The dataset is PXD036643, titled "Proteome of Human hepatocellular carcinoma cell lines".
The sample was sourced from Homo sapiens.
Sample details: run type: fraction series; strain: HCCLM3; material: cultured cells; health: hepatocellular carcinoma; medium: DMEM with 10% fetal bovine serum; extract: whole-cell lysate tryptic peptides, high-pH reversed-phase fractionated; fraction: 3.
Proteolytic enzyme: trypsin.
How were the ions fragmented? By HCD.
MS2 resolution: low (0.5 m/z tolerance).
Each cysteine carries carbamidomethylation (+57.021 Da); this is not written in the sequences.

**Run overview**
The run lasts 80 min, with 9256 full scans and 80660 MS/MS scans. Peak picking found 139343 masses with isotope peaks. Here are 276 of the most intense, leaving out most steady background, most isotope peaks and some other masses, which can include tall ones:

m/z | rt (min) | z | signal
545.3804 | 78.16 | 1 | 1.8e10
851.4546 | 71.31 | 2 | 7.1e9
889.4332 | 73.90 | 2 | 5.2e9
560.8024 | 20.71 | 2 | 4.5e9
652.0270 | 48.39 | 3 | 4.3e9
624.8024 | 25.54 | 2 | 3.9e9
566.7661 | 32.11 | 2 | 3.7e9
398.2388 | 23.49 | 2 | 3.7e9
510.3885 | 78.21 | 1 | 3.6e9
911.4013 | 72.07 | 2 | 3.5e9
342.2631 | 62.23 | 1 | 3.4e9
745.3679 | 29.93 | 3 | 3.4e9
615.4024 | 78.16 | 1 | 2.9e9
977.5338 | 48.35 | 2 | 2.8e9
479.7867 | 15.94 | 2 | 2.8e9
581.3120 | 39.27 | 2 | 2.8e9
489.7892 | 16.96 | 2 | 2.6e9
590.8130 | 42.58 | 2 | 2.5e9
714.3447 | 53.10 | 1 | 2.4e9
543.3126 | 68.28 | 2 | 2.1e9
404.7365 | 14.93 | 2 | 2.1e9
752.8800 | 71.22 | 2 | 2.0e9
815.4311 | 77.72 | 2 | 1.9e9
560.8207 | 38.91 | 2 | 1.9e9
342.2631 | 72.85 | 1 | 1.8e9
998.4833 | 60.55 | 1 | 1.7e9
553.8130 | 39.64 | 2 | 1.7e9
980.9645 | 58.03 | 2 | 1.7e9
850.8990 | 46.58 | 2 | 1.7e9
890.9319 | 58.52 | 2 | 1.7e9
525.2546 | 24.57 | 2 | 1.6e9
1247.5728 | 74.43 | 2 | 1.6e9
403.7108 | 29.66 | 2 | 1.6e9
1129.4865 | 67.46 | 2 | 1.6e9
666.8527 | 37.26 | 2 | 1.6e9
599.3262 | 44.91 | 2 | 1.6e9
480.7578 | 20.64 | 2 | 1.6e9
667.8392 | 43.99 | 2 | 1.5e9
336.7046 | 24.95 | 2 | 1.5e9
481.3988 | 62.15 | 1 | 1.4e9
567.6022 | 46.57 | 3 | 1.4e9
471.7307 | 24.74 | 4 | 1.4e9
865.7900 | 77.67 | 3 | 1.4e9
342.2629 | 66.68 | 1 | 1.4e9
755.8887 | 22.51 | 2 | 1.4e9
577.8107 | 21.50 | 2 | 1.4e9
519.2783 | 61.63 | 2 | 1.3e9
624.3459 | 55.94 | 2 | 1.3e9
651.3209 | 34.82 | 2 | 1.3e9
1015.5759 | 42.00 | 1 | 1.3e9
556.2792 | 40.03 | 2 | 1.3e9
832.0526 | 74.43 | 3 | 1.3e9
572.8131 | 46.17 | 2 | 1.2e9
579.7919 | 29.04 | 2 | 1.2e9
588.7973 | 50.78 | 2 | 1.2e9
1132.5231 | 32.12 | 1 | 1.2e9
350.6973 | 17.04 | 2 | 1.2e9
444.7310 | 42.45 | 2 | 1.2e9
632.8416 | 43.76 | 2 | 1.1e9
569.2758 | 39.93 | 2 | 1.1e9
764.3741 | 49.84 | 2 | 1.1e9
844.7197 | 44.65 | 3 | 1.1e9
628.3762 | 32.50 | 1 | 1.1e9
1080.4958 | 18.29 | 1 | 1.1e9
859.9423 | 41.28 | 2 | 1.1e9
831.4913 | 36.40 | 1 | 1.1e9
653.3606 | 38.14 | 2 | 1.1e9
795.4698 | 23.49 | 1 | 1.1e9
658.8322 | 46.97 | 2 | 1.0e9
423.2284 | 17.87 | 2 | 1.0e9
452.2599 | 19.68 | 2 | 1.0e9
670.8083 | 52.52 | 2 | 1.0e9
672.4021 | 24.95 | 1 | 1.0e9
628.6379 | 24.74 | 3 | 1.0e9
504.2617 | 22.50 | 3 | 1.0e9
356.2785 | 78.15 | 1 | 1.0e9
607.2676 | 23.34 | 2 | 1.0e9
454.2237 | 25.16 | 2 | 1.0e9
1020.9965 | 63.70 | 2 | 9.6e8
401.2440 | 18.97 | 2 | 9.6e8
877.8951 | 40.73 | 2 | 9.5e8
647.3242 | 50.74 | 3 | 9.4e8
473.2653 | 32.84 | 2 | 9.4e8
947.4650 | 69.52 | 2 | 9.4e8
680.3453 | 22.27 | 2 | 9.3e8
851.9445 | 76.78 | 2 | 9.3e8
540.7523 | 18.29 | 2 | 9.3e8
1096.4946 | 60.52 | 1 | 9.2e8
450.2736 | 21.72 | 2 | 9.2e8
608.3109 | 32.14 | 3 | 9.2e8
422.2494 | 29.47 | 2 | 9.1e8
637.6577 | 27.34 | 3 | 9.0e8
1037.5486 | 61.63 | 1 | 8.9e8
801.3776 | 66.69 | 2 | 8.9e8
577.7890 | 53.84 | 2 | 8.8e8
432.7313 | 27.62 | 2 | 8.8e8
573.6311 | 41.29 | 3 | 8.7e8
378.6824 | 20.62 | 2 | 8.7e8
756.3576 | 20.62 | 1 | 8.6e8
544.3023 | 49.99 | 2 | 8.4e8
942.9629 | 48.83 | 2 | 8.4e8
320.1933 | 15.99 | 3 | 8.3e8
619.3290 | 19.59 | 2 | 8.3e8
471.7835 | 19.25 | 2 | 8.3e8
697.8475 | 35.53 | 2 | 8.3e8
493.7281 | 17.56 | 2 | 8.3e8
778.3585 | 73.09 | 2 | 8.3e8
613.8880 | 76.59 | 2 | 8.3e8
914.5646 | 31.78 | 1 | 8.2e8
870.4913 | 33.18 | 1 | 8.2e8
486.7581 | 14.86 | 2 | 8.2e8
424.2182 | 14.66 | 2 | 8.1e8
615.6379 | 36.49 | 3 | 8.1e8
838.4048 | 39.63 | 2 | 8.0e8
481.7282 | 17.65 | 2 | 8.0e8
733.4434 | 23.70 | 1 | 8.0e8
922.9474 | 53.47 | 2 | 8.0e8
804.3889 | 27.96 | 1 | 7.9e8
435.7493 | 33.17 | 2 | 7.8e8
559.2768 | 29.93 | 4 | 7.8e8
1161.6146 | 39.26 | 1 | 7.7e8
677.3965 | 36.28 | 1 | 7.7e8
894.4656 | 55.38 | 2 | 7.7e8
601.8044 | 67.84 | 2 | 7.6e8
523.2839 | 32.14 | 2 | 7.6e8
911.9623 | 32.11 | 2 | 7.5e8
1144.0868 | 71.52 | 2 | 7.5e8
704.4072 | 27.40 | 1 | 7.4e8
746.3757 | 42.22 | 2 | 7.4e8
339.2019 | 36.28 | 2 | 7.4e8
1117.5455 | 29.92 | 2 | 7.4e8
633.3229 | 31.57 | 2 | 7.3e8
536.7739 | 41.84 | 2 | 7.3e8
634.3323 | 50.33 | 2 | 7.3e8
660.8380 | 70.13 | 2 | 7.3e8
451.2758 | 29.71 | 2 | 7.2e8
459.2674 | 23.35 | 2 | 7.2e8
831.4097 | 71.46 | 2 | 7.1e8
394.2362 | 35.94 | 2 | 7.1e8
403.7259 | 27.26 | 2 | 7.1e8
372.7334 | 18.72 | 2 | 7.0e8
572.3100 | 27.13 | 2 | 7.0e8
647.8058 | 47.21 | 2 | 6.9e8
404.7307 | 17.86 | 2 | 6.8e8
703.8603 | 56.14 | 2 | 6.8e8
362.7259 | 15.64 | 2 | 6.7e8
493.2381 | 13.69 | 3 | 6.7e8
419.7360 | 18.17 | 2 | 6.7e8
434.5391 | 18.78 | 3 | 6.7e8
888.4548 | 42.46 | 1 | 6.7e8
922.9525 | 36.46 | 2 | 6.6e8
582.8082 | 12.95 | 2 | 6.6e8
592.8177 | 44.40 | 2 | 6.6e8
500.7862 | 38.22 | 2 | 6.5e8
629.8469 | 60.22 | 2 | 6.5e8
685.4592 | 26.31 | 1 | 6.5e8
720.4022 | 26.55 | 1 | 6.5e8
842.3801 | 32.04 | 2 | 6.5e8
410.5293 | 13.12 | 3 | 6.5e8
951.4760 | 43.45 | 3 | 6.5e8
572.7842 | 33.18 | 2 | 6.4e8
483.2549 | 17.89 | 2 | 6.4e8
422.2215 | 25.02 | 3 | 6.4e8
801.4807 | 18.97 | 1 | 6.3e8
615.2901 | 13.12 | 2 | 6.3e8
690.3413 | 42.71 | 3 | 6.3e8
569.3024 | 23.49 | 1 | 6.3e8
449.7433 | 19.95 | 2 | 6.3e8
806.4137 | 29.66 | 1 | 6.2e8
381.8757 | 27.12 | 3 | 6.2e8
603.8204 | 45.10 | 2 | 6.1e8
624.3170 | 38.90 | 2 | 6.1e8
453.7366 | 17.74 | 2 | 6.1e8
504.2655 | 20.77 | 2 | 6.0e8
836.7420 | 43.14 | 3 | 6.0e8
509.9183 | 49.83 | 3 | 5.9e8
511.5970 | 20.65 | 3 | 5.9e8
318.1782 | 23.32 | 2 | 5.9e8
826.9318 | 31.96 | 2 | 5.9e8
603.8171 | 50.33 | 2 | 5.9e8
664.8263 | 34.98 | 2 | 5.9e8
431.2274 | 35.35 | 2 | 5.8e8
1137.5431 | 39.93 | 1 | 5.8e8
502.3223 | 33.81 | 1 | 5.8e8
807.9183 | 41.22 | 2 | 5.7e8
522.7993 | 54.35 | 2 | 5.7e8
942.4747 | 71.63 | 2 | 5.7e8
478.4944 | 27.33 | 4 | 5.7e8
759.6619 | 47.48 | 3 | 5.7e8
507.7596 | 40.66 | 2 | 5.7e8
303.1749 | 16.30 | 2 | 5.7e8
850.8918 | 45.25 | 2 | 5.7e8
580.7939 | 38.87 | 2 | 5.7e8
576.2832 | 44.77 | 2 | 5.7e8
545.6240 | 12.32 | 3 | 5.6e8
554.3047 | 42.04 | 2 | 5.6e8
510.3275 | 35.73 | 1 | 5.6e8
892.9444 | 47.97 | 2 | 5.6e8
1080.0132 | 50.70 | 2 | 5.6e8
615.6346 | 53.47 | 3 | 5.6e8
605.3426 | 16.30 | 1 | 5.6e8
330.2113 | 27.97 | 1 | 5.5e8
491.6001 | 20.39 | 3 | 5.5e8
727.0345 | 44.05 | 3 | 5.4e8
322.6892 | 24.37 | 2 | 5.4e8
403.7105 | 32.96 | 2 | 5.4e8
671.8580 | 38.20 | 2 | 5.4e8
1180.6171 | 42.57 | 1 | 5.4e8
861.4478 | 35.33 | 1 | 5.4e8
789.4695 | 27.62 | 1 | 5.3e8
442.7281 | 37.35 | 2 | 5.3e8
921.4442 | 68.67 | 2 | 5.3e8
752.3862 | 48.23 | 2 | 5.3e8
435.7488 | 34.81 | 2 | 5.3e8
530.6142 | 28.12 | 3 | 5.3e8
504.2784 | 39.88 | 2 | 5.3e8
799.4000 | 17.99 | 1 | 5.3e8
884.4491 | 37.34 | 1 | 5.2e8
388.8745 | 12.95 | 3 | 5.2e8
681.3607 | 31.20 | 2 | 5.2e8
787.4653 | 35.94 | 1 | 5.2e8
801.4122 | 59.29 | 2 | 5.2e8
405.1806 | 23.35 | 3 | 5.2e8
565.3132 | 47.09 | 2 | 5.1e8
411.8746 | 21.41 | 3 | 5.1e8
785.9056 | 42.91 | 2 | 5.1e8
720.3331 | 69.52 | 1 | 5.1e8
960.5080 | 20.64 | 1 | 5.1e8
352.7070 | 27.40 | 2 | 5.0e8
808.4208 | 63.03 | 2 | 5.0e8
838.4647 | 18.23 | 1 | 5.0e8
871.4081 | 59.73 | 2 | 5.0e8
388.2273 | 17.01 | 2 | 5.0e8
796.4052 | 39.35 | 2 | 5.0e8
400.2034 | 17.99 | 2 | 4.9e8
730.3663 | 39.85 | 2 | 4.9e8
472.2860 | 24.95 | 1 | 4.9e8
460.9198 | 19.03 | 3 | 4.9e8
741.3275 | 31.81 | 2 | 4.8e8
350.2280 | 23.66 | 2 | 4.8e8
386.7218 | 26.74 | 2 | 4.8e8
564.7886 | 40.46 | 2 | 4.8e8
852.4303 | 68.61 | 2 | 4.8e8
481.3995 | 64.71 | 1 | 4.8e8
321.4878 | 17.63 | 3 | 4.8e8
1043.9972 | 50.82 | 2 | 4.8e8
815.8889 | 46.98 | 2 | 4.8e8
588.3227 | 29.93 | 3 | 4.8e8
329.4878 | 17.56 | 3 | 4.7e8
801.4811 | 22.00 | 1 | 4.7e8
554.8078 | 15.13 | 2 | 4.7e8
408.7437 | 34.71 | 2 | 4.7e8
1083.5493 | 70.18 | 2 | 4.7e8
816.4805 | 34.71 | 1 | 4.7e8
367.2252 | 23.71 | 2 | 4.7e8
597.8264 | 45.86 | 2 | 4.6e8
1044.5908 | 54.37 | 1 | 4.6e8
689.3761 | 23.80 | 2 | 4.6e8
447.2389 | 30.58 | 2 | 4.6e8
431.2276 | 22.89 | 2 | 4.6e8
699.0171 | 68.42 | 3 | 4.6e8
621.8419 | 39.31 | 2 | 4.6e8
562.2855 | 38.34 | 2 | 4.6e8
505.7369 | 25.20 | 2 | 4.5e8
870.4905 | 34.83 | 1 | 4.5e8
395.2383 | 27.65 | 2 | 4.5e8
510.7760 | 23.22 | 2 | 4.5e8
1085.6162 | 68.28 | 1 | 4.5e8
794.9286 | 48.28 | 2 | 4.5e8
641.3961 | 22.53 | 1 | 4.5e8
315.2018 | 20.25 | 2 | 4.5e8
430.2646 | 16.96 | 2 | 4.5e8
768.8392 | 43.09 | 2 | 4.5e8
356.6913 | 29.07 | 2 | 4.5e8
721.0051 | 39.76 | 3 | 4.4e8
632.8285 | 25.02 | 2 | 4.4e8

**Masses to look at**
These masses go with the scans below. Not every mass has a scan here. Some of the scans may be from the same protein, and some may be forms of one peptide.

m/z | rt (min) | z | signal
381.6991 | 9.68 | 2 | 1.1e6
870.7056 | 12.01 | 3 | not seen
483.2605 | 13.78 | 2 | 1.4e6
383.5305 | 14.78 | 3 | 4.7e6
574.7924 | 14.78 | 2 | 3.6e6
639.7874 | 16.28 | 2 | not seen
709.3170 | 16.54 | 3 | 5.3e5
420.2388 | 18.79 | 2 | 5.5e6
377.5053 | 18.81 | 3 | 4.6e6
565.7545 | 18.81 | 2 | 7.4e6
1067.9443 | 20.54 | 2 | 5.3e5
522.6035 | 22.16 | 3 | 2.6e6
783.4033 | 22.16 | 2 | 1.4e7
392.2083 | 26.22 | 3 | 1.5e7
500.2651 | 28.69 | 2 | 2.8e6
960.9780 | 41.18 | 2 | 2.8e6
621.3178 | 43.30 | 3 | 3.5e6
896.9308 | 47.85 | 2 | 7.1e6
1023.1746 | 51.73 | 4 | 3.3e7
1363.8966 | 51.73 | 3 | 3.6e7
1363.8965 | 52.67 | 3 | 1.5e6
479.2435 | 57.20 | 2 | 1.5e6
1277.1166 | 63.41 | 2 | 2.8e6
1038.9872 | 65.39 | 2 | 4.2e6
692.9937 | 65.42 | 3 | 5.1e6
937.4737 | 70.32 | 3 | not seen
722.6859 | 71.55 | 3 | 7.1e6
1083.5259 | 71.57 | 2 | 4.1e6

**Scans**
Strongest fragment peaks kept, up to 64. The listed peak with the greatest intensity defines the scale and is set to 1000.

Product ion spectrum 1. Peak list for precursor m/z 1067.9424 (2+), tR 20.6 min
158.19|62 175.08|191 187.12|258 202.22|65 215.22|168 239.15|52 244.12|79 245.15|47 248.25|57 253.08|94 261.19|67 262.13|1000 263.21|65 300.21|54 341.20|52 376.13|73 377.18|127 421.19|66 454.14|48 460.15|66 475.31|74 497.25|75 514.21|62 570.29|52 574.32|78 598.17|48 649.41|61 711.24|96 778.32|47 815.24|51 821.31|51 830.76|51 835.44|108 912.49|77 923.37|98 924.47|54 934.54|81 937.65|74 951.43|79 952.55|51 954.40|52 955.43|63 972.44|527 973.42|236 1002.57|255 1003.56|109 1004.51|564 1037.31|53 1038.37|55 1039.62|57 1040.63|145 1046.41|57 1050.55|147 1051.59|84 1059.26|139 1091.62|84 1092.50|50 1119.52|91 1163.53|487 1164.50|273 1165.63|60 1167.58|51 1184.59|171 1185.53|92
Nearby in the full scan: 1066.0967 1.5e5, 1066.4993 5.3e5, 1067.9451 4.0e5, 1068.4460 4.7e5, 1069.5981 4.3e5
Matches:
#1 TLMECCRPDHGYTHDSR (confidence 99%)
Protein: E3 ubiquitin-protein ligase TRIP12 (TRIP12, Q14669)
Assignments: 262.13 is y2; 972.44 is y8; 1163.53 is b9; 1164.50 is b9 isotope; 187.12 is a2; 973.42 is y8 isotope; 175.08 is y1; 1184.59 is y10; 215.22 is b2; 1059.26 is precursor-H2O 2+; 377.18 is y3; 835.44 is y7; 923.37 is a7; 1185.53 is y10 isotope; 934.54 is b7-NH3; 244.12 is y2-H2O; 951.43 is b7; 497.25 is y4-NH3; 475.31 is b4; 955.43 is y8-NH3; 514.21 is y4; 158.19 is y1-NH3; 954.40 is y8-H2O; 1167.58 is y10-NH3; 952.55 is b7 isotope

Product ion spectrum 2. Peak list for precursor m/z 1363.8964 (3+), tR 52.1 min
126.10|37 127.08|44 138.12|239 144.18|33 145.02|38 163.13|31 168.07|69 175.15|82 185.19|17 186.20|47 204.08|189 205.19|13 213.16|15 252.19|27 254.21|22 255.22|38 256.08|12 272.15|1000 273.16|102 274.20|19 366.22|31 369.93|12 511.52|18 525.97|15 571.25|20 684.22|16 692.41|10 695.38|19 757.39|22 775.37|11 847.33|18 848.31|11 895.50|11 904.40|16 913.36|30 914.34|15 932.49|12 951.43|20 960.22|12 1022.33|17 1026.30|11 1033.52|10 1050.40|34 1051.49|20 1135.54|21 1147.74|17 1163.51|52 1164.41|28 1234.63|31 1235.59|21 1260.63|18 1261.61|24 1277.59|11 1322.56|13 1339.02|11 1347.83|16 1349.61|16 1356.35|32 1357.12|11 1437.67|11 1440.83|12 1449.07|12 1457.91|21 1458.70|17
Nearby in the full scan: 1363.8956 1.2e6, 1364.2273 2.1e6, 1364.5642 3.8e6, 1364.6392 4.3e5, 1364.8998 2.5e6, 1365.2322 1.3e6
Matches:
#1 M(ox)SVLGEYERHCDSINSDFGSESGGCGDSSPGPSASQGPR (confidence 60%)
#2 another sequence or form (confidence 40%)
Protein: Serine/threonine-protein kinase Nek9 (NEK9, Q8TD19), if the peptide is right
Assignments: 272.15 is y2; 175.15 is y1; 255.22 is y2-NH3; 254.21 is y2-H2O

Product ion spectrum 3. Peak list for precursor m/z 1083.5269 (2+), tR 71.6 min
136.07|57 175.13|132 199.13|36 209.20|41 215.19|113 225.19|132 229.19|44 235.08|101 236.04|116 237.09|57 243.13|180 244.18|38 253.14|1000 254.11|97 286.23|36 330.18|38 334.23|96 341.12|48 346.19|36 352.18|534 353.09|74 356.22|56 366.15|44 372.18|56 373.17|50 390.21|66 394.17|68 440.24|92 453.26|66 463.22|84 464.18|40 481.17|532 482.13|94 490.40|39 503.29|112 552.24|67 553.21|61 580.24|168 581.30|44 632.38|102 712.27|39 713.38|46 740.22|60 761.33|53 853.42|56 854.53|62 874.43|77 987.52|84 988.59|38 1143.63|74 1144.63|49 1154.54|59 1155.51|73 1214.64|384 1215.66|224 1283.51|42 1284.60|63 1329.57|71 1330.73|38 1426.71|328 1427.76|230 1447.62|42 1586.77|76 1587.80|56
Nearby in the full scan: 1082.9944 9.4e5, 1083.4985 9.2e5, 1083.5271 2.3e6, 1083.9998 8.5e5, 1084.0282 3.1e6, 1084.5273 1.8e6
Matches:
#1 DHVEVCPDAGVIIEELSQR (confidence 99%)
Protein: Protein arginine methyltransferase NDUFAF7, mitochondrial (NDUFAF7, Q7L592)
Assignments: 253.14 is b2; 352.18 is b3; 481.17 is b4; 1214.64 is y11; 1426.71 is y13; 1427.76 is y13 isotope; 1215.66 is y11 isotope; 580.24 is b5; 175.13 is y1; 225.19 is a2; 236.04 is b2-NH3; 503.29 is y4; 632.38 is y5; 235.08 is b2-H2O; 334.23 is b3-H2O; 482.13 is b4 isotope; 987.52 is y8; 463.22 is b4-H2O; 874.43 is y7; 1586.77 is y14; 1143.63 is y10; 353.09 is b3 isotope; 1329.57 is y12; 552.24 is a5; 453.26 is a4; 390.21 is y3; 740.22 is b6; 1587.80 is y14 isotope; 372.18 is y3-H2O; 761.33 is y6; 1144.63 is y10 isotope; 581.30 is b5 isotope; 712.27 is a6; 988.59 is y8 isotope; 1330.73 is y12 isotope; 286.23 is y2-NH3

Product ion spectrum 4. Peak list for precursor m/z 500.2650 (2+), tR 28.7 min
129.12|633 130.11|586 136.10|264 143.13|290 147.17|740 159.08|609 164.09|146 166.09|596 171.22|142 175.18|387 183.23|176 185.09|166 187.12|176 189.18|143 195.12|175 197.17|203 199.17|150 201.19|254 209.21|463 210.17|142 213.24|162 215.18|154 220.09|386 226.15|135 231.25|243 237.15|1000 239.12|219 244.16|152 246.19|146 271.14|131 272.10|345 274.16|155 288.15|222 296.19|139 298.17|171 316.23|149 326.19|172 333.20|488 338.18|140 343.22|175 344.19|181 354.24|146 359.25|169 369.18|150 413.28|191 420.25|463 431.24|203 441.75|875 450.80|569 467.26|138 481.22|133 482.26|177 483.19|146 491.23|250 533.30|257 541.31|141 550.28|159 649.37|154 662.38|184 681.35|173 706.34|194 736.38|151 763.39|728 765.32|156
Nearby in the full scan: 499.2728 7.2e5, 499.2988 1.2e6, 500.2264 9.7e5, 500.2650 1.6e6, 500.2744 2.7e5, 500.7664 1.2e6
Matches:
#1 VHTEISWK (confidence 99%)
Protein: Gem-associated protein 5 (GEMIN5, Q8TEQ6)
Assignments: 237.15 is b2; 147.17 is y1; 763.39 is y6; 129.12 is y1-H2O; 159.08 is imm W; 450.80 is y7 2+; 333.20 is y2; 209.21 is a2; 420.25 is y3; 533.30 is y4; 491.23 is precursor-H2O 2+; 662.38 is y5; 649.37 is b6-H2O; 338.18 is b3; 467.26 is b4

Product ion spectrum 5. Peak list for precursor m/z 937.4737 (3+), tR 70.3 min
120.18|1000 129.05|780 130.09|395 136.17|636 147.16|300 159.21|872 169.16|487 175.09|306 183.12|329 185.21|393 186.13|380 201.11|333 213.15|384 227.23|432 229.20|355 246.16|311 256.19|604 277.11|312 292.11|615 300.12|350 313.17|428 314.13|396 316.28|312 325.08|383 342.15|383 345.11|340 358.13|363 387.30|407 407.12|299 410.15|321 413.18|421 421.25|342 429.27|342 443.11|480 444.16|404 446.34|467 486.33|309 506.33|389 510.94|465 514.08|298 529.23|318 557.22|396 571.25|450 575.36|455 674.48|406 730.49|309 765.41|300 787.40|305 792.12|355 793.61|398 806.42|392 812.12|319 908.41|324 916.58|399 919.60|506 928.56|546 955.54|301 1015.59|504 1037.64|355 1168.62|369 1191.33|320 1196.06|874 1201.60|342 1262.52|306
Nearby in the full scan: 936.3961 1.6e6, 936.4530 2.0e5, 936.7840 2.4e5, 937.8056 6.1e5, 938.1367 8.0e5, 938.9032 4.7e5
Matches:
#1 SGFEPASLKEEVGEEAIVELVENGKK, carrying a sodium ion in place of a proton (+21.982 Da) at an undetermined site (confidence 40%)
#2 another sequence or form (confidence 60%)
Protein: Myosin-9 (MYH9, P35579), if the peptide is right
Assignments: 120.18 is imm F; 1196.06 is y22 2+; 292.11 is b3; 1015.59 is y9; 446.34 is y4; 575.36 is y5; 674.48 is y6; 916.58 is y8; 806.42 is b15 2+; 421.25 is b4; 787.40 is y7; 147.16 is y1; 765.41 is y21 3+

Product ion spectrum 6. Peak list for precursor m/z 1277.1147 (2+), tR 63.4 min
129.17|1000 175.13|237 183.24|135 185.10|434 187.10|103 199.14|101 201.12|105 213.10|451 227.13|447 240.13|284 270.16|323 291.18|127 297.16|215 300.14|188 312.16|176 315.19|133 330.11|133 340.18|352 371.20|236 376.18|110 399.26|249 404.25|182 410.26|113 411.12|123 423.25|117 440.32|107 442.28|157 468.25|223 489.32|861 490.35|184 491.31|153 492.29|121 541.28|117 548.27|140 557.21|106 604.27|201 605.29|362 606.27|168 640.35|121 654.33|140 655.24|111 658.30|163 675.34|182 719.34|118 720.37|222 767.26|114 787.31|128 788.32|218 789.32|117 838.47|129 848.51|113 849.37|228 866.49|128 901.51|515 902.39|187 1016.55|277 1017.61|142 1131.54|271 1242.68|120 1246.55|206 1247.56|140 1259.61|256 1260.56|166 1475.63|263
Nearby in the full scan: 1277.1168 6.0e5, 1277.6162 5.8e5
Matches:
#1 VLGEKPELPDGGDDDDIIADISNR (confidence 99%)
Protein: Scinderin (SCIN, Q9Y6U3)
Assignments: 489.32 is y4; 901.51 is y8; 213.10 is b2; 185.10 is a2; 270.16 is b3; 1016.55 is y9; 1131.54 is y10; 1475.63 is y14; 399.26 is b4; 175.13 is y1; 371.20 is a4; 849.37 is b8-NH3; 788.32 is y7; 1246.55 is y11; 604.27 is y5; 902.39 is y8 isotope; 490.35 is y4 isotope; 675.34 is y6; 658.30 is y6-NH3; 1017.61 is y9 isotope; 1247.56 is y11 isotope; 654.33 is b13 2+; 838.47 is a8; 866.49 is b8; 789.32 is y7 isotope; 848.51 is b8-H2O; 376.18 is y3

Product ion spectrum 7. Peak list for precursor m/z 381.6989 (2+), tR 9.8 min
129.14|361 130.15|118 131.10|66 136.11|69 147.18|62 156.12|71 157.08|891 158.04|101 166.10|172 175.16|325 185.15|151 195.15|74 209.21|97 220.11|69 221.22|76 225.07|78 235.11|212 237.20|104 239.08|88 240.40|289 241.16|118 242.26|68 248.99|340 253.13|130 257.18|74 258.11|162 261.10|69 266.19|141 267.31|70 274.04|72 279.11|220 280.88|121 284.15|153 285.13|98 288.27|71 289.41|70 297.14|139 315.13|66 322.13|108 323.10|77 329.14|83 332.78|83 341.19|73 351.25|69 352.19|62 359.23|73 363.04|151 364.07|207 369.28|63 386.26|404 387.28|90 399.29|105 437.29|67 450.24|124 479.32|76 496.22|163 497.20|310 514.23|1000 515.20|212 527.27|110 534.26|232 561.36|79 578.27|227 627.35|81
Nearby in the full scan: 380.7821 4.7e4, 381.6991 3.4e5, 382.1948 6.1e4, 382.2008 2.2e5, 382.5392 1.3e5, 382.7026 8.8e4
Matches: none found

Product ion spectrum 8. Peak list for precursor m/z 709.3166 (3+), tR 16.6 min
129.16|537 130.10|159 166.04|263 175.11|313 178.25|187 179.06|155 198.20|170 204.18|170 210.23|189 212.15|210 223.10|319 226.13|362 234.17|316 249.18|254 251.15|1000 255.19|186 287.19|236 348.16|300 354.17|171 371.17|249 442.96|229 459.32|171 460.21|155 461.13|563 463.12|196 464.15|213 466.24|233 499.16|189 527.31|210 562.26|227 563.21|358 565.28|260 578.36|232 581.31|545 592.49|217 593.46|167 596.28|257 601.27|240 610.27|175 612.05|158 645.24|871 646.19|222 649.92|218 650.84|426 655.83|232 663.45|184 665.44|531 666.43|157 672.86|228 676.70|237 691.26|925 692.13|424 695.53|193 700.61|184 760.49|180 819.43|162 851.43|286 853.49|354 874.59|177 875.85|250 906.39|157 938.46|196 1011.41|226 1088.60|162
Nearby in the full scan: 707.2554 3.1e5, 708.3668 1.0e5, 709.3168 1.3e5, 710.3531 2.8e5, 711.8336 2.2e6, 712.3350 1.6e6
Matches:
#1 LHSSPQMAAQHNM(ox)VDDGSGK (confidence 70%)
#2 LHSSPQM(ox)AAQHNMVDDGSGK (confidence 20%)
The doubt is over which residue is modified.
Protein: Scinderin (SCIN, Q9Y6U3)
Assignments, assuming the first: 251.15 is b2; 129.16 is y1-H2O; 223.10 is a2; 348.16 is y4; 851.43 is y16 2+; 578.36 is y6; 938.46 is y9 or y18 2+; 463.12 is y5; 204.18 is y2; 906.39 is b9-NH3

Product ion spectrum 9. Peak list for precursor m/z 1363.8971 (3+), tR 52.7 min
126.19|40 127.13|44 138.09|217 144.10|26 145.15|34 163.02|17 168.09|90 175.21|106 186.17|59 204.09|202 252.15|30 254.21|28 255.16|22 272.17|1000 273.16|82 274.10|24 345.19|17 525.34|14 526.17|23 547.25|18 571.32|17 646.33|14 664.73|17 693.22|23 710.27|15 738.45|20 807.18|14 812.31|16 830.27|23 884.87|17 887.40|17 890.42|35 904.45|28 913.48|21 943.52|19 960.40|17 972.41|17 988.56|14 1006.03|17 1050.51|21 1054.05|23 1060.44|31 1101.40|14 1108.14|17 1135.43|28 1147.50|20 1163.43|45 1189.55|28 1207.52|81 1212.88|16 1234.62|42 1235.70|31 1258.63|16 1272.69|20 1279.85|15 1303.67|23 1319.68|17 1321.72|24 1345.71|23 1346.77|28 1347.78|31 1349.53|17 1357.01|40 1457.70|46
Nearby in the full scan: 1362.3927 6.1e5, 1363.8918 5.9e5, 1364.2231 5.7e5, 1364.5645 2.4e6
Matches:
#1 M(ox)SVLGEYERHCDSINSDFGSESGGCGDSSPGPSASQGPR (confidence 55%)
#2 another sequence or form (confidence 45%)
Protein: Serine/threonine-protein kinase Nek9 (NEK9, Q8TD19), if the peptide is right
Assignments: 272.17 is y2; 175.21 is y1; 1347.78 is y28-H2O 2+; 904.45 is b15 2+; 254.21 is y2-H2O; 526.17 is y5-H2O

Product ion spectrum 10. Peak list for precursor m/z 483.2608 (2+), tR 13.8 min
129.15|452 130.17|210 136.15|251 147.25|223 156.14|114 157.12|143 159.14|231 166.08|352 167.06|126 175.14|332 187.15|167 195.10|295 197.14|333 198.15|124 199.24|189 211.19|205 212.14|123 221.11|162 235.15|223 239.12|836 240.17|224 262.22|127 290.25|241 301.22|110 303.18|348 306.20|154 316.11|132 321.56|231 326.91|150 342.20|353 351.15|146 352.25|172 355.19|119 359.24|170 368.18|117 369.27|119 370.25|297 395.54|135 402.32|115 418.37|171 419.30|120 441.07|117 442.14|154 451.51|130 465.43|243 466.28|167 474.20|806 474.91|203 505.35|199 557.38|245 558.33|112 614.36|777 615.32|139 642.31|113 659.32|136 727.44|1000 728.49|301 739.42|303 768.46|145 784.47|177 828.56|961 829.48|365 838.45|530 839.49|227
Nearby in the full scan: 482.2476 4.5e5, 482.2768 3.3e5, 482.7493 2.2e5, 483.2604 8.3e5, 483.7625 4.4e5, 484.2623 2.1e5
Matches:
#1 HTLGPTPSR (confidence 99%)
Protein: Treacle protein (TCOF1, Q13428)
Assignments: 727.44 is y7; 828.56 is y8; 239.12 is b2; 474.20 is precursor-H2O 2+; 614.36 is y6; 829.48 is y8 isotope; 342.20 is y3-NH3; 175.14 is y1; 728.49 is y7 isotope; 557.38 is y5; 211.19 is a2; 352.25 is b3; 359.24 is y3; 221.11 is b2-H2O; 157.12 is y1-H2O; 615.32 is y6 isotope; 262.22 is y2; 558.33 is y5 isotope

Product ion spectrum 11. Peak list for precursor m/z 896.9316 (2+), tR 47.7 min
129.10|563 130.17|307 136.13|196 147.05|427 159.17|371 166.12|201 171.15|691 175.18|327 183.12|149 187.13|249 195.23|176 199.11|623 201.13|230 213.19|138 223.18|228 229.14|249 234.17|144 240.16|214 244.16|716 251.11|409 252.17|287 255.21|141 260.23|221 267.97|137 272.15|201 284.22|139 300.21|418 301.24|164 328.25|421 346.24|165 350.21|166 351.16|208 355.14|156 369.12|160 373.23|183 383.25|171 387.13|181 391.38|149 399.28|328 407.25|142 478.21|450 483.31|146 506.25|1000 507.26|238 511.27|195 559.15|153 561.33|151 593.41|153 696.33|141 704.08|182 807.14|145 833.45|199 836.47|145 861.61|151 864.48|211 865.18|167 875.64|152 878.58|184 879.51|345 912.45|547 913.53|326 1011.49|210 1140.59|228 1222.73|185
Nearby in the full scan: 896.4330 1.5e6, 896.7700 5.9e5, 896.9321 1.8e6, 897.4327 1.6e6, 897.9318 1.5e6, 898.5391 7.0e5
Matches:
#1 VVEAVNSDSDSEFGIPK (confidence 90%)
Protein: DNA topoisomerase 2-beta (TOP2B, Q02880)
Assignments: 244.16 is y2; 171.15 is a2; 199.11 is b2; 129.10 is y1-H2O; 147.05 is y1; 328.25 is b3; 300.21 is a3; 399.28 is b4; 561.33 is y5

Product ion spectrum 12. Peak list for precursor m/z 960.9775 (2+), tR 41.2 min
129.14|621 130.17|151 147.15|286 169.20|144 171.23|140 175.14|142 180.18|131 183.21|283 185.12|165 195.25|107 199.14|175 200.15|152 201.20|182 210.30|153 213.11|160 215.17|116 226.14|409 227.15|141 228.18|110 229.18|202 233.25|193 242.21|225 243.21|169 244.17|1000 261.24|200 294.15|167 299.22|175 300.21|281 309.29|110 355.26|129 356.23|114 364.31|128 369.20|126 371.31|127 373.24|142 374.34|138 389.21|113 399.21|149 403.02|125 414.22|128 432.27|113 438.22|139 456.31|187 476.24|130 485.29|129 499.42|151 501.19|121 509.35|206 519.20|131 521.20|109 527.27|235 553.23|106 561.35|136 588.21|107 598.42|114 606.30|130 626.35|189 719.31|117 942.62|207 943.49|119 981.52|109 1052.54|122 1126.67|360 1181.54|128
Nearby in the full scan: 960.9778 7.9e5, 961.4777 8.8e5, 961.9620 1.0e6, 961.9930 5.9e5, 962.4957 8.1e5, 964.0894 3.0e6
Against scan 11, the neutral mass is about 128.09 Da heavier. The peaks in common include that scan's y1, y2 and y5. Shifted by that mass: scan 11's b3 to 456.31 (b4 here), b4 to 527.27 (b5 here).
Matches:
#1 KVVEAVNSDSDSEFGIPK (confidence 99%)
Protein: DNA topoisomerase 2-beta (TOP2B, Q02880)
Assignments: 244.17 is y2; 129.14 is y1-H2O; 226.14 is y2-H2O; 1126.67 is b11-H2O; 147.15 is y1; 527.27 is b5; 942.62 is b9; 509.35 is b5-H2O; 626.35 is b6; 456.31 is b4; 299.22 is a3; 499.42 is a5; 438.22 is b4-H2O; 561.35 is y5; 1181.54 is y11; 414.22 is y4; 943.49 is b9 isotope; 598.42 is a6; 309.29 is b3-H2O; 228.18 is b2

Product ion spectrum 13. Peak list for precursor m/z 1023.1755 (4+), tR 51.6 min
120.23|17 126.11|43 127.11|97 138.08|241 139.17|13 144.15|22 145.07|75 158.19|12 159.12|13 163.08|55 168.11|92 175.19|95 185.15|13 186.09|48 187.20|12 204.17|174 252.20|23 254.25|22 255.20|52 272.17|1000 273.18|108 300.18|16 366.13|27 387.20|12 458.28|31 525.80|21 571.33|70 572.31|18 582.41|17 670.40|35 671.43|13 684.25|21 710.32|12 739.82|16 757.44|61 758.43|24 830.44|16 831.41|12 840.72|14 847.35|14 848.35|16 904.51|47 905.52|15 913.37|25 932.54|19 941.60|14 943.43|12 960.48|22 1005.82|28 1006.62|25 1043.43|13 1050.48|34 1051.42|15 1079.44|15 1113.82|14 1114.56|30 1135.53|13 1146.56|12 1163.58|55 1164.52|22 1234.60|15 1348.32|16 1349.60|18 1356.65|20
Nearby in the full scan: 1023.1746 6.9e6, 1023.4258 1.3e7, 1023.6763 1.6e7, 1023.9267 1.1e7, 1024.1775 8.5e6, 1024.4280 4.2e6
Matches:
#1 M(ox)SVLGEYERHCDSINSDFGSESGGCGDSSPGPSASQGPR (confidence 55%)
#2 another sequence or form (confidence 45%)
Protein: Serine/threonine-protein kinase Nek9 (NEK9, Q8TD19), if the peptide is right
Assignments: 272.17 is y2; 175.19 is y1; 255.20 is y2-NH3; 904.51 is b15 2+; 254.25 is y2-H2O; 684.25 is y7-H2O; 1356.65 is y28 2+

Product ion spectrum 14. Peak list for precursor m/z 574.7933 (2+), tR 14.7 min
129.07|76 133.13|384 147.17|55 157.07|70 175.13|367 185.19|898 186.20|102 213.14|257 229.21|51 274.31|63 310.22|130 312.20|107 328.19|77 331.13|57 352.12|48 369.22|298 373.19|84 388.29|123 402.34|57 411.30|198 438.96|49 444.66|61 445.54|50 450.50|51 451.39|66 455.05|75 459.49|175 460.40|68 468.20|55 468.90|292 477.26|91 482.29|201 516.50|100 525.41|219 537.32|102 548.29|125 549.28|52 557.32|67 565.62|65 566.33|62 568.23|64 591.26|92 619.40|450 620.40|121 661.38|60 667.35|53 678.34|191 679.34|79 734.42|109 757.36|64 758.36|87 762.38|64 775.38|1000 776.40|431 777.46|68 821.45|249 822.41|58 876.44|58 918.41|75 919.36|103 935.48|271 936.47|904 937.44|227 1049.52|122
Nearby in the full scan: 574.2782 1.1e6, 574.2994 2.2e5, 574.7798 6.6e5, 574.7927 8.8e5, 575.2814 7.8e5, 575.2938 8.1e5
Matches:
#1 VIDSDHLGHR (confidence 99%)
Protein: Bifunctional coenzyme A synthase (COASY, Q13057)
Assignments: 936.47 is y8; 185.19 is a2; 619.40 is y5; 175.13 is y1; 369.22 is y3; 468.90 is y8 2+; 213.14 is b2; 821.45 is y7; 937.44 is y8 isotope; 525.41 is y9 2+; 482.29 is y4; 411.30 is y7 2+; 310.22 is b3-H2O; 1049.52 is y9; 620.40 is y5 isotope; 734.42 is y6; 312.20 is y2; 919.36 is y8-NH3; 516.50 is y9-H2O 2+; 328.19 is b3; 918.41 is y8-H2O; 157.07 is y1-H2O; 762.38 is b7-H2O; 822.41 is y7 isotope; 667.35 is b6; 352.12 is y3-NH3

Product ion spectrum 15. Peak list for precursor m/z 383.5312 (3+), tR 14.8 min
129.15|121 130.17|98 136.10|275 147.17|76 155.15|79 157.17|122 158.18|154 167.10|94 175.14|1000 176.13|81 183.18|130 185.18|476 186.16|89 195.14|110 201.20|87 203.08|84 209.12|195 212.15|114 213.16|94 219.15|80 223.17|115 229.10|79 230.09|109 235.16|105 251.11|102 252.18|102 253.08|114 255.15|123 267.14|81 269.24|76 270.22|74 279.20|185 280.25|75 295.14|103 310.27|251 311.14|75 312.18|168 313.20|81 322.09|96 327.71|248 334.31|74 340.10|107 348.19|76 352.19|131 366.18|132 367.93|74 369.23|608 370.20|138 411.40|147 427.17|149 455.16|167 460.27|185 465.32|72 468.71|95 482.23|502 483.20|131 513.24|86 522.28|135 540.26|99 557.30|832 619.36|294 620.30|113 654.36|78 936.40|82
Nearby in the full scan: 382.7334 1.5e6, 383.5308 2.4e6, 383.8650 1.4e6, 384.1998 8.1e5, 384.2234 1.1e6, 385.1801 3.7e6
The same neutral mass as scan 14, in a different charge state and at about the same time. Shared peaks include scan 14's y1, y2, y3, y4, y5, y7 2+, y8 and y8 2+.
Matches:
#1 VIDSDHLGHR (confidence 99%)
Protein: Bifunctional coenzyme A synthase (COASY, Q13057)
Assignments: 175.14 is y1; 369.23 is y3; 482.23 is y4; 185.18 is a2; 619.36 is y5; 310.27 is y5 2+ or b3-H2O; 312.18 is y2; 411.40 is y7 2+; 370.20 is y3 isotope; 352.19 is y3-NH3; 483.20 is y4 isotope; 620.30 is y5 isotope; 195.14 is b2-H2O; 295.14 is y2-NH3; 468.71 is y8 2+; 936.40 is y8; 367.93 is y6 2+; 334.31 is b6 2+; 465.32 is y4-NH3

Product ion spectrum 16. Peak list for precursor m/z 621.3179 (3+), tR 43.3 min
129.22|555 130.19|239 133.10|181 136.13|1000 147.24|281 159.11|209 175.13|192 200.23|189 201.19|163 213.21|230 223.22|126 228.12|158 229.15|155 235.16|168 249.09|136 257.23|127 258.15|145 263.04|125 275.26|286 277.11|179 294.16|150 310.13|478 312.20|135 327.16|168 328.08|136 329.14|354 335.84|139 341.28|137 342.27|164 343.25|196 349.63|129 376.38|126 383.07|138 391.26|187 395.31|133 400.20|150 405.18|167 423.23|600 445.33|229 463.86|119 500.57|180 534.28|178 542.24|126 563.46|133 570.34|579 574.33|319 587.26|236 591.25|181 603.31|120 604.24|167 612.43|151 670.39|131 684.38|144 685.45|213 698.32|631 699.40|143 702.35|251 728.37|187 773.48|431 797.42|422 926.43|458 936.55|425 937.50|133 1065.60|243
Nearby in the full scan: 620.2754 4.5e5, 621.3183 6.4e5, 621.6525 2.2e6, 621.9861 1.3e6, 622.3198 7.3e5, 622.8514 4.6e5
Matches:
#1 DGHLFQVEYAQEAVKK (confidence 99%)
Protein: Proteasome subunit alpha type-7 (PSMA7, O14818) (or a close relative)
Assignments: 136.13 is imm Y; 698.32 is b6; 423.23 is b4; 570.34 is b5; 129.22 is y1-H2O; 310.13 is b3; 926.43 is b8; 773.48 is y7; 936.55 is y8; 797.42 is b7; 574.33 is y5; 275.26 is y2; 147.24 is y1; 702.35 is y6; 1065.60 is y9; 445.33 is y4; 685.45 is y6-NH3; 405.18 is b4-H2O; 684.38 is y6-H2O; 699.40 is b6 isotope; 937.50 is y8 isotope; 670.39 is a6; 257.23 is y2-H2O; 223.22 is y4 2+; 463.86 is b8 2+

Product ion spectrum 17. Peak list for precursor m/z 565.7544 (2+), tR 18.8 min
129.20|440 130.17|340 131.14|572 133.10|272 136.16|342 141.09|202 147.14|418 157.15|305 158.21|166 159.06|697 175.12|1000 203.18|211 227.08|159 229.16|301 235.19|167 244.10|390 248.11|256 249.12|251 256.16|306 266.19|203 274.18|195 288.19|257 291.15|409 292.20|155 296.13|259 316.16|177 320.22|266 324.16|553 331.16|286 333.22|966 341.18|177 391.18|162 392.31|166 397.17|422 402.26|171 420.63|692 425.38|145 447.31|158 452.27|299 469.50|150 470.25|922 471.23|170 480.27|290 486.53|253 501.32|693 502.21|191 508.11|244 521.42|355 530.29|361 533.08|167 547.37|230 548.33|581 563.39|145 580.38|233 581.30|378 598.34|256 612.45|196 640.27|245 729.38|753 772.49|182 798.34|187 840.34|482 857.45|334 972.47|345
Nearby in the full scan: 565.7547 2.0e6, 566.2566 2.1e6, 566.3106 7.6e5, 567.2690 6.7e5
Matches:
#1 ASDQMQHWK (confidence 99%)
Protein: Catalase (CAT, P04040)
Assignments: 333.22 is y2; 470.25 is y3; 729.38 is y5; 131.14 is a2; 129.20 is y1-H2O; 147.14 is y1; 530.29 is y8 2+; 972.47 is y7; 857.45 is y6; 256.16 is b3-H2O; 452.27 is y3-H2O; 598.34 is y4; 141.09 is b2-H2O; 274.18 is b3; 798.34 is b7; 316.16 is y2-NH3; 402.26 is b4; 471.23 is y3 isotope; 533.08 is b5

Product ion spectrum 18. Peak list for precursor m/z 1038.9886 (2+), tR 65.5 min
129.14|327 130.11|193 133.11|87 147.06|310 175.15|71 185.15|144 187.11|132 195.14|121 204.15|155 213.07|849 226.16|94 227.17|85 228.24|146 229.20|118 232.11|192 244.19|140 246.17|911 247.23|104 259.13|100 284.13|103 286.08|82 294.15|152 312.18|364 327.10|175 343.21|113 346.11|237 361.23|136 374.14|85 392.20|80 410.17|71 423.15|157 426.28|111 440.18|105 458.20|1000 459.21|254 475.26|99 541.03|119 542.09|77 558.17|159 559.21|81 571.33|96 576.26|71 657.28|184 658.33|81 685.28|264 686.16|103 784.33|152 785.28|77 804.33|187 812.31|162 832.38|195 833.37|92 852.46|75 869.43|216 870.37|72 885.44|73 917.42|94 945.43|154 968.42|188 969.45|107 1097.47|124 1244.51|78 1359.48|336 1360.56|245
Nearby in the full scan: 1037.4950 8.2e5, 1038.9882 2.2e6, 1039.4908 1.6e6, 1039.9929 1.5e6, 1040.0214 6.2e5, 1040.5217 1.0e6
Matches:
#1 CANETVHGVEFDFIPDVK (confidence 99%)
Protein: Phosphoserine aminotransferase (PSAT1, Q9Y617)
Assignments: 458.20 is y4; 246.17 is y2; 1359.48 is b12; 129.14 is y1-H2O; 147.06 is y1; 459.21 is y4 isotope; 1360.56 is b12 isotope; 346.11 is b3; 869.43 is b8; 232.11 is b2; 968.42 is b9; 657.28 is b6-H2O; 812.31 is b7; 558.17 is b5-H2O; 204.15 is a2; 784.33 is a7; 228.24 is y2-H2O; 361.23 is y3; 1097.47 is b10; 343.21 is y3-H2O; 969.45 is b9 isotope; 440.18 is y4-H2O; 475.26 is b4; 571.33 is y5; 133.11 is a1; 1244.51 is b11; 852.46 is b8-NH3; 870.37 is b8 isotope; 576.26 is b5

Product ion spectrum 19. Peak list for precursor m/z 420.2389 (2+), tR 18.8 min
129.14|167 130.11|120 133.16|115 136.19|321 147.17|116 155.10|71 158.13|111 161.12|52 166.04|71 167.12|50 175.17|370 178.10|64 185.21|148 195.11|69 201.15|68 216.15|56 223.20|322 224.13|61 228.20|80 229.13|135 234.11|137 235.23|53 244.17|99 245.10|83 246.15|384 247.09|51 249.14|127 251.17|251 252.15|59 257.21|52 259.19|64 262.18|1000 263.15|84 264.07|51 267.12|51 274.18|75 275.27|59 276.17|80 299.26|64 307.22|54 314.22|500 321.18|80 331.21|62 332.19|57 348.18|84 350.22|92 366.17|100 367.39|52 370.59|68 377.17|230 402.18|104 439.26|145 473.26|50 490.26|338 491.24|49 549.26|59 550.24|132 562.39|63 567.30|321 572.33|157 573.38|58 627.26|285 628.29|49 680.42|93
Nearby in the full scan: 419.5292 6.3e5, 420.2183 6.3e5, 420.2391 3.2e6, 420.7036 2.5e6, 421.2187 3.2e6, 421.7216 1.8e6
Matches:
#1 VLHIDSR (confidence 99%)
Protein: Rab proteins geranylgeranyltransferase component A 2 (CHML, P26374)
Assignments: 262.18 is y2; 314.22 is y5 2+; 175.17 is y1; 490.26 is y4; 627.26 is y5; 377.17 is y3; 185.21 is a2; 158.13 is y1-NH3; 244.17 is y2-H2O; 350.22 is b3; 195.11 is b2-H2O; 473.26 is y4-NH3; 628.29 is y5 isotope; 491.24 is y4 isotope

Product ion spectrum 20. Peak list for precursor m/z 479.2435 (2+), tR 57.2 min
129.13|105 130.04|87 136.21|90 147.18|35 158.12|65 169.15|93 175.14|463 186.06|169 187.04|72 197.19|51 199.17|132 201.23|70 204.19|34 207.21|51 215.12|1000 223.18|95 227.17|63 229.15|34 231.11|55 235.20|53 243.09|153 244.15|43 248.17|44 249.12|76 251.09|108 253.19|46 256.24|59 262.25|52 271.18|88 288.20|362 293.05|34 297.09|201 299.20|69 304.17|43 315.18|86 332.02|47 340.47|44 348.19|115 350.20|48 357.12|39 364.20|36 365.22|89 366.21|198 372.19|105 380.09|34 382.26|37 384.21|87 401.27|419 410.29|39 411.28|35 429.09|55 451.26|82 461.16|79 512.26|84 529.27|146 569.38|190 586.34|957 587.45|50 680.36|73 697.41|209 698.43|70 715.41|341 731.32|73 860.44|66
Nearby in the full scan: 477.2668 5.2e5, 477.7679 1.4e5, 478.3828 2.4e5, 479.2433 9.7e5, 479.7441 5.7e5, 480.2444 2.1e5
Matches: not identified

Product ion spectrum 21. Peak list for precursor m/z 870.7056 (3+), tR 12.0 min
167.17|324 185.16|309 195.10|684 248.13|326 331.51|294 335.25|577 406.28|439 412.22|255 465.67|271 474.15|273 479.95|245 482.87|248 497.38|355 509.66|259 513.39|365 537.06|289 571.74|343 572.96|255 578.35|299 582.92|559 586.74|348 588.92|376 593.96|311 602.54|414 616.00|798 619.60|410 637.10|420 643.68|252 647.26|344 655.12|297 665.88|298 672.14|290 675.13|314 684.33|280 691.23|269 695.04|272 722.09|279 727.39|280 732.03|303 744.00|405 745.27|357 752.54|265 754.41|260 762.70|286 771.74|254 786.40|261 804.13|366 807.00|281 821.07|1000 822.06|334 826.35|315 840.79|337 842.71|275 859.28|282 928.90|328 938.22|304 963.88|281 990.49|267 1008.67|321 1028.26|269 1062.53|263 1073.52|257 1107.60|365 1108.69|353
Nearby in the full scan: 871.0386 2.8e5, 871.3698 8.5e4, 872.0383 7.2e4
Matches:
#1 HGPSSSHMHNTGADSPSCSNGVASTK (confidence 90%)
Protein: Ran-binding protein 10 (RANBP10, Q6VN20)
Assignments: 616.00 is b12 2+; 195.10 is b2; 335.25 is y3; 406.28 is y4; 1107.60 is y11; 248.13 is y2; 167.17 is a2; 655.12 is y13 2+; 537.06 is b10 2+; 691.23 is y14 2+; 752.54 is b15 2+; 479.95 is b9 2+

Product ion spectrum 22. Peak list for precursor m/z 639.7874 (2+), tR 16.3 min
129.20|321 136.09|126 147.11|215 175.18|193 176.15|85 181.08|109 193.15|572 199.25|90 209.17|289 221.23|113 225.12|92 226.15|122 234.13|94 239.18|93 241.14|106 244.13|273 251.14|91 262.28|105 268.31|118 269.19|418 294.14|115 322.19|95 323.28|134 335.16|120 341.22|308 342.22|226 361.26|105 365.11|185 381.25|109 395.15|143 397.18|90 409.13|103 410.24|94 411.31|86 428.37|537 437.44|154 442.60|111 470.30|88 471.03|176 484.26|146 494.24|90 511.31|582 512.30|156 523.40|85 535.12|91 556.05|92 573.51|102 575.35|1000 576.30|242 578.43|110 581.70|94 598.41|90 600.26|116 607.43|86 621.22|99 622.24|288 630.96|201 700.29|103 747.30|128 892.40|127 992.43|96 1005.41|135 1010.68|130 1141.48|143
Matches:
#1 HMNGYGSHTFK (confidence 85%)
#2 another sequence or form (confidence 15%)
Protein: Catalase (CAT, P04040)
Assignments: 269.19 is b2; 129.20 is y1-H2O; 147.11 is y1; 630.96 is precursor-H2O 2+; 365.11 is b3-H2O; 1141.48 is y10; 395.15 is y3; 747.30 is b7; 136.09 is imm Y; 294.14 is y2; 241.14 is a2; 992.43 is y9-H2O; 251.14 is b2-H2O

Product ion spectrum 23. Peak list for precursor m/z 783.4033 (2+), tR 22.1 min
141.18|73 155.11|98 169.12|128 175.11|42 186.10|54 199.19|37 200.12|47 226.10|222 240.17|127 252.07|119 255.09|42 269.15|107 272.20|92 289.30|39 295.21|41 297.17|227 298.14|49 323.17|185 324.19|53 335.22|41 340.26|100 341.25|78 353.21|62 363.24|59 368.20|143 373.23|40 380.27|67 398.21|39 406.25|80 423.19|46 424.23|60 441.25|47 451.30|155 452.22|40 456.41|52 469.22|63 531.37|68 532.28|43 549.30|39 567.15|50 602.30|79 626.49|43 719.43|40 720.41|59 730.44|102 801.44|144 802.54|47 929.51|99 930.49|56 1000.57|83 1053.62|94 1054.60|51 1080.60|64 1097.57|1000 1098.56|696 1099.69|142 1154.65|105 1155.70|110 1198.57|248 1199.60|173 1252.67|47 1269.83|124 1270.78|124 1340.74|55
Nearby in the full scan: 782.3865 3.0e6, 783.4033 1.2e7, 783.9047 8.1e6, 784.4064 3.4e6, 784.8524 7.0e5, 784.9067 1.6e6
Matches:
#1 AGPAATPAQAQAASTPR (confidence 99%)
Protein: Treacle protein (TCOF1, Q13428)
Assignments: 1097.57 is y11; 1098.56 is y11 isotope; 1198.57 is y12; 297.17 is b4; 226.10 is b3; 1199.60 is y12 isotope; 451.30 is b6-H2O; 801.44 is y8; 368.20 is b5; 1269.83 is y13; 1270.78 is y13 isotope; 269.15 is a4; 730.44 is y7; 340.26 is a5; 929.51 is y9; 272.20 is y2; 1000.57 is y10; 602.30 is y6; 531.37 is y5; 1080.60 is y11-NH3; 469.22 is b6; 930.49 is y9 isotope; 1340.74 is y14; 441.25 is a6; 802.54 is y8 isotope; 1252.67 is y13-NH3; 255.09 is y2-NH3; 175.11 is y1; 719.43 is y15 2+; 373.23 is y3

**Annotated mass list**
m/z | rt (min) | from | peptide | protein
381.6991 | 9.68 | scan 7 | unknown | -
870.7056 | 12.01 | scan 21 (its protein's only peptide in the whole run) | HGPSSSHMHNTGADSPSCSNGVASTK | RANBP10 (rests on one peptide)
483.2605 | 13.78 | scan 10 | HTLGPTPSR | TCOF1
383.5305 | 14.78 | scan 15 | VIDSDHLGHR | COASY
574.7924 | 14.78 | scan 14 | VIDSDHLGHR | COASY
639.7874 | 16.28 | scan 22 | HMNGYGSHTFK | CAT
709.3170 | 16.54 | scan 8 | LHSSPQMAAQHNM(ox)VDDGSGK (site uncertain) | SCIN
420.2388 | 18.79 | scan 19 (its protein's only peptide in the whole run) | VLHIDSR | CHML (rests on one peptide)
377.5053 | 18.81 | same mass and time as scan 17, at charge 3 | ASDQMQHWK | CAT
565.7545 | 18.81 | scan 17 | ASDQMQHWK | CAT
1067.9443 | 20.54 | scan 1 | TLMECCRPDHGYTHDSR | TRIP12
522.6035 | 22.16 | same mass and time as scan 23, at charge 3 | AGPAATPAQAQAASTPR | TCOF1
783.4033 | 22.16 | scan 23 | AGPAATPAQAQAASTPR | TCOF1
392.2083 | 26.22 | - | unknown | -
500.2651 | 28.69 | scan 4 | VHTEISWK | GEMIN5
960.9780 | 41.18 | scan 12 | KVVEAVNSDSDSEFGIPK | TOP2B
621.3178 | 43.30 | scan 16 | DGHLFQVEYAQEAVKK | PSMA7 (or a close relative)
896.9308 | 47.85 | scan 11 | VVEAVNSDSDSEFGIPK | TOP2B
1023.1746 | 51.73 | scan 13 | M(ox)SVLGEYERHCDSINSDFGSESGGCGDSSPGPSASQGPR (uncertain) | NEK9, if the peptide is right
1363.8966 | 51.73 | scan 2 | M(ox)SVLGEYERHCDSINSDFGSESGGCGDSSPGPSASQGPR (uncertain) | NEK9, if the peptide is right
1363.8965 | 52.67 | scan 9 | M(ox)SVLGEYERHCDSINSDFGSESGGCGDSSPGPSASQGPR (uncertain) | NEK9, if the peptide is right
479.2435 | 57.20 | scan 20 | unknown | -
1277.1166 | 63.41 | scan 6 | VLGEKPELPDGGDDDDIIADISNR | SCIN
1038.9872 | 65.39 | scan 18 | CANETVHGVEFDFIPDVK | PSAT1
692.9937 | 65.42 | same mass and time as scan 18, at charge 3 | CANETVHGVEFDFIPDVK | PSAT1
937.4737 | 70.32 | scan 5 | SGFEPASLKEEVGEEAIVELVENGKK and a sodium ion in place of a proton (+21.982 Da), position not fixed by the fragments (only a guess) | MYH9, if the peptide is right
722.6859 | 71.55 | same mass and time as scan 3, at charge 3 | DHVEVCPDAGVIIEELSQR | NDUFAF7
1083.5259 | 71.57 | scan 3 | DHVEVCPDAGVIIEELSQR | NDUFAF7

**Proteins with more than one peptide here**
- Scans 6 and 8: 2 peptides of Scinderin (SCIN, Q9Y6U3). These scans cover residues 223-246 and 378-397 of its 715 residues.
- Scans 10 and 23: 2 peptides of Treacle protein (TCOF1, Q13428). These scans cover residues 969-985 and 1170-1178 of its 1488 residues.
- Scans 11 and 12: 2 peptides of DNA topoisomerase 2-beta (TOP2B, Q02880). These scans cover residues 1515-1532 of its 1626 residues.
- Scans 17 and 22: 2 peptides of Catalase (CAT, P04040). These scans cover residues 8-16 and 211-221 of its 527 residues.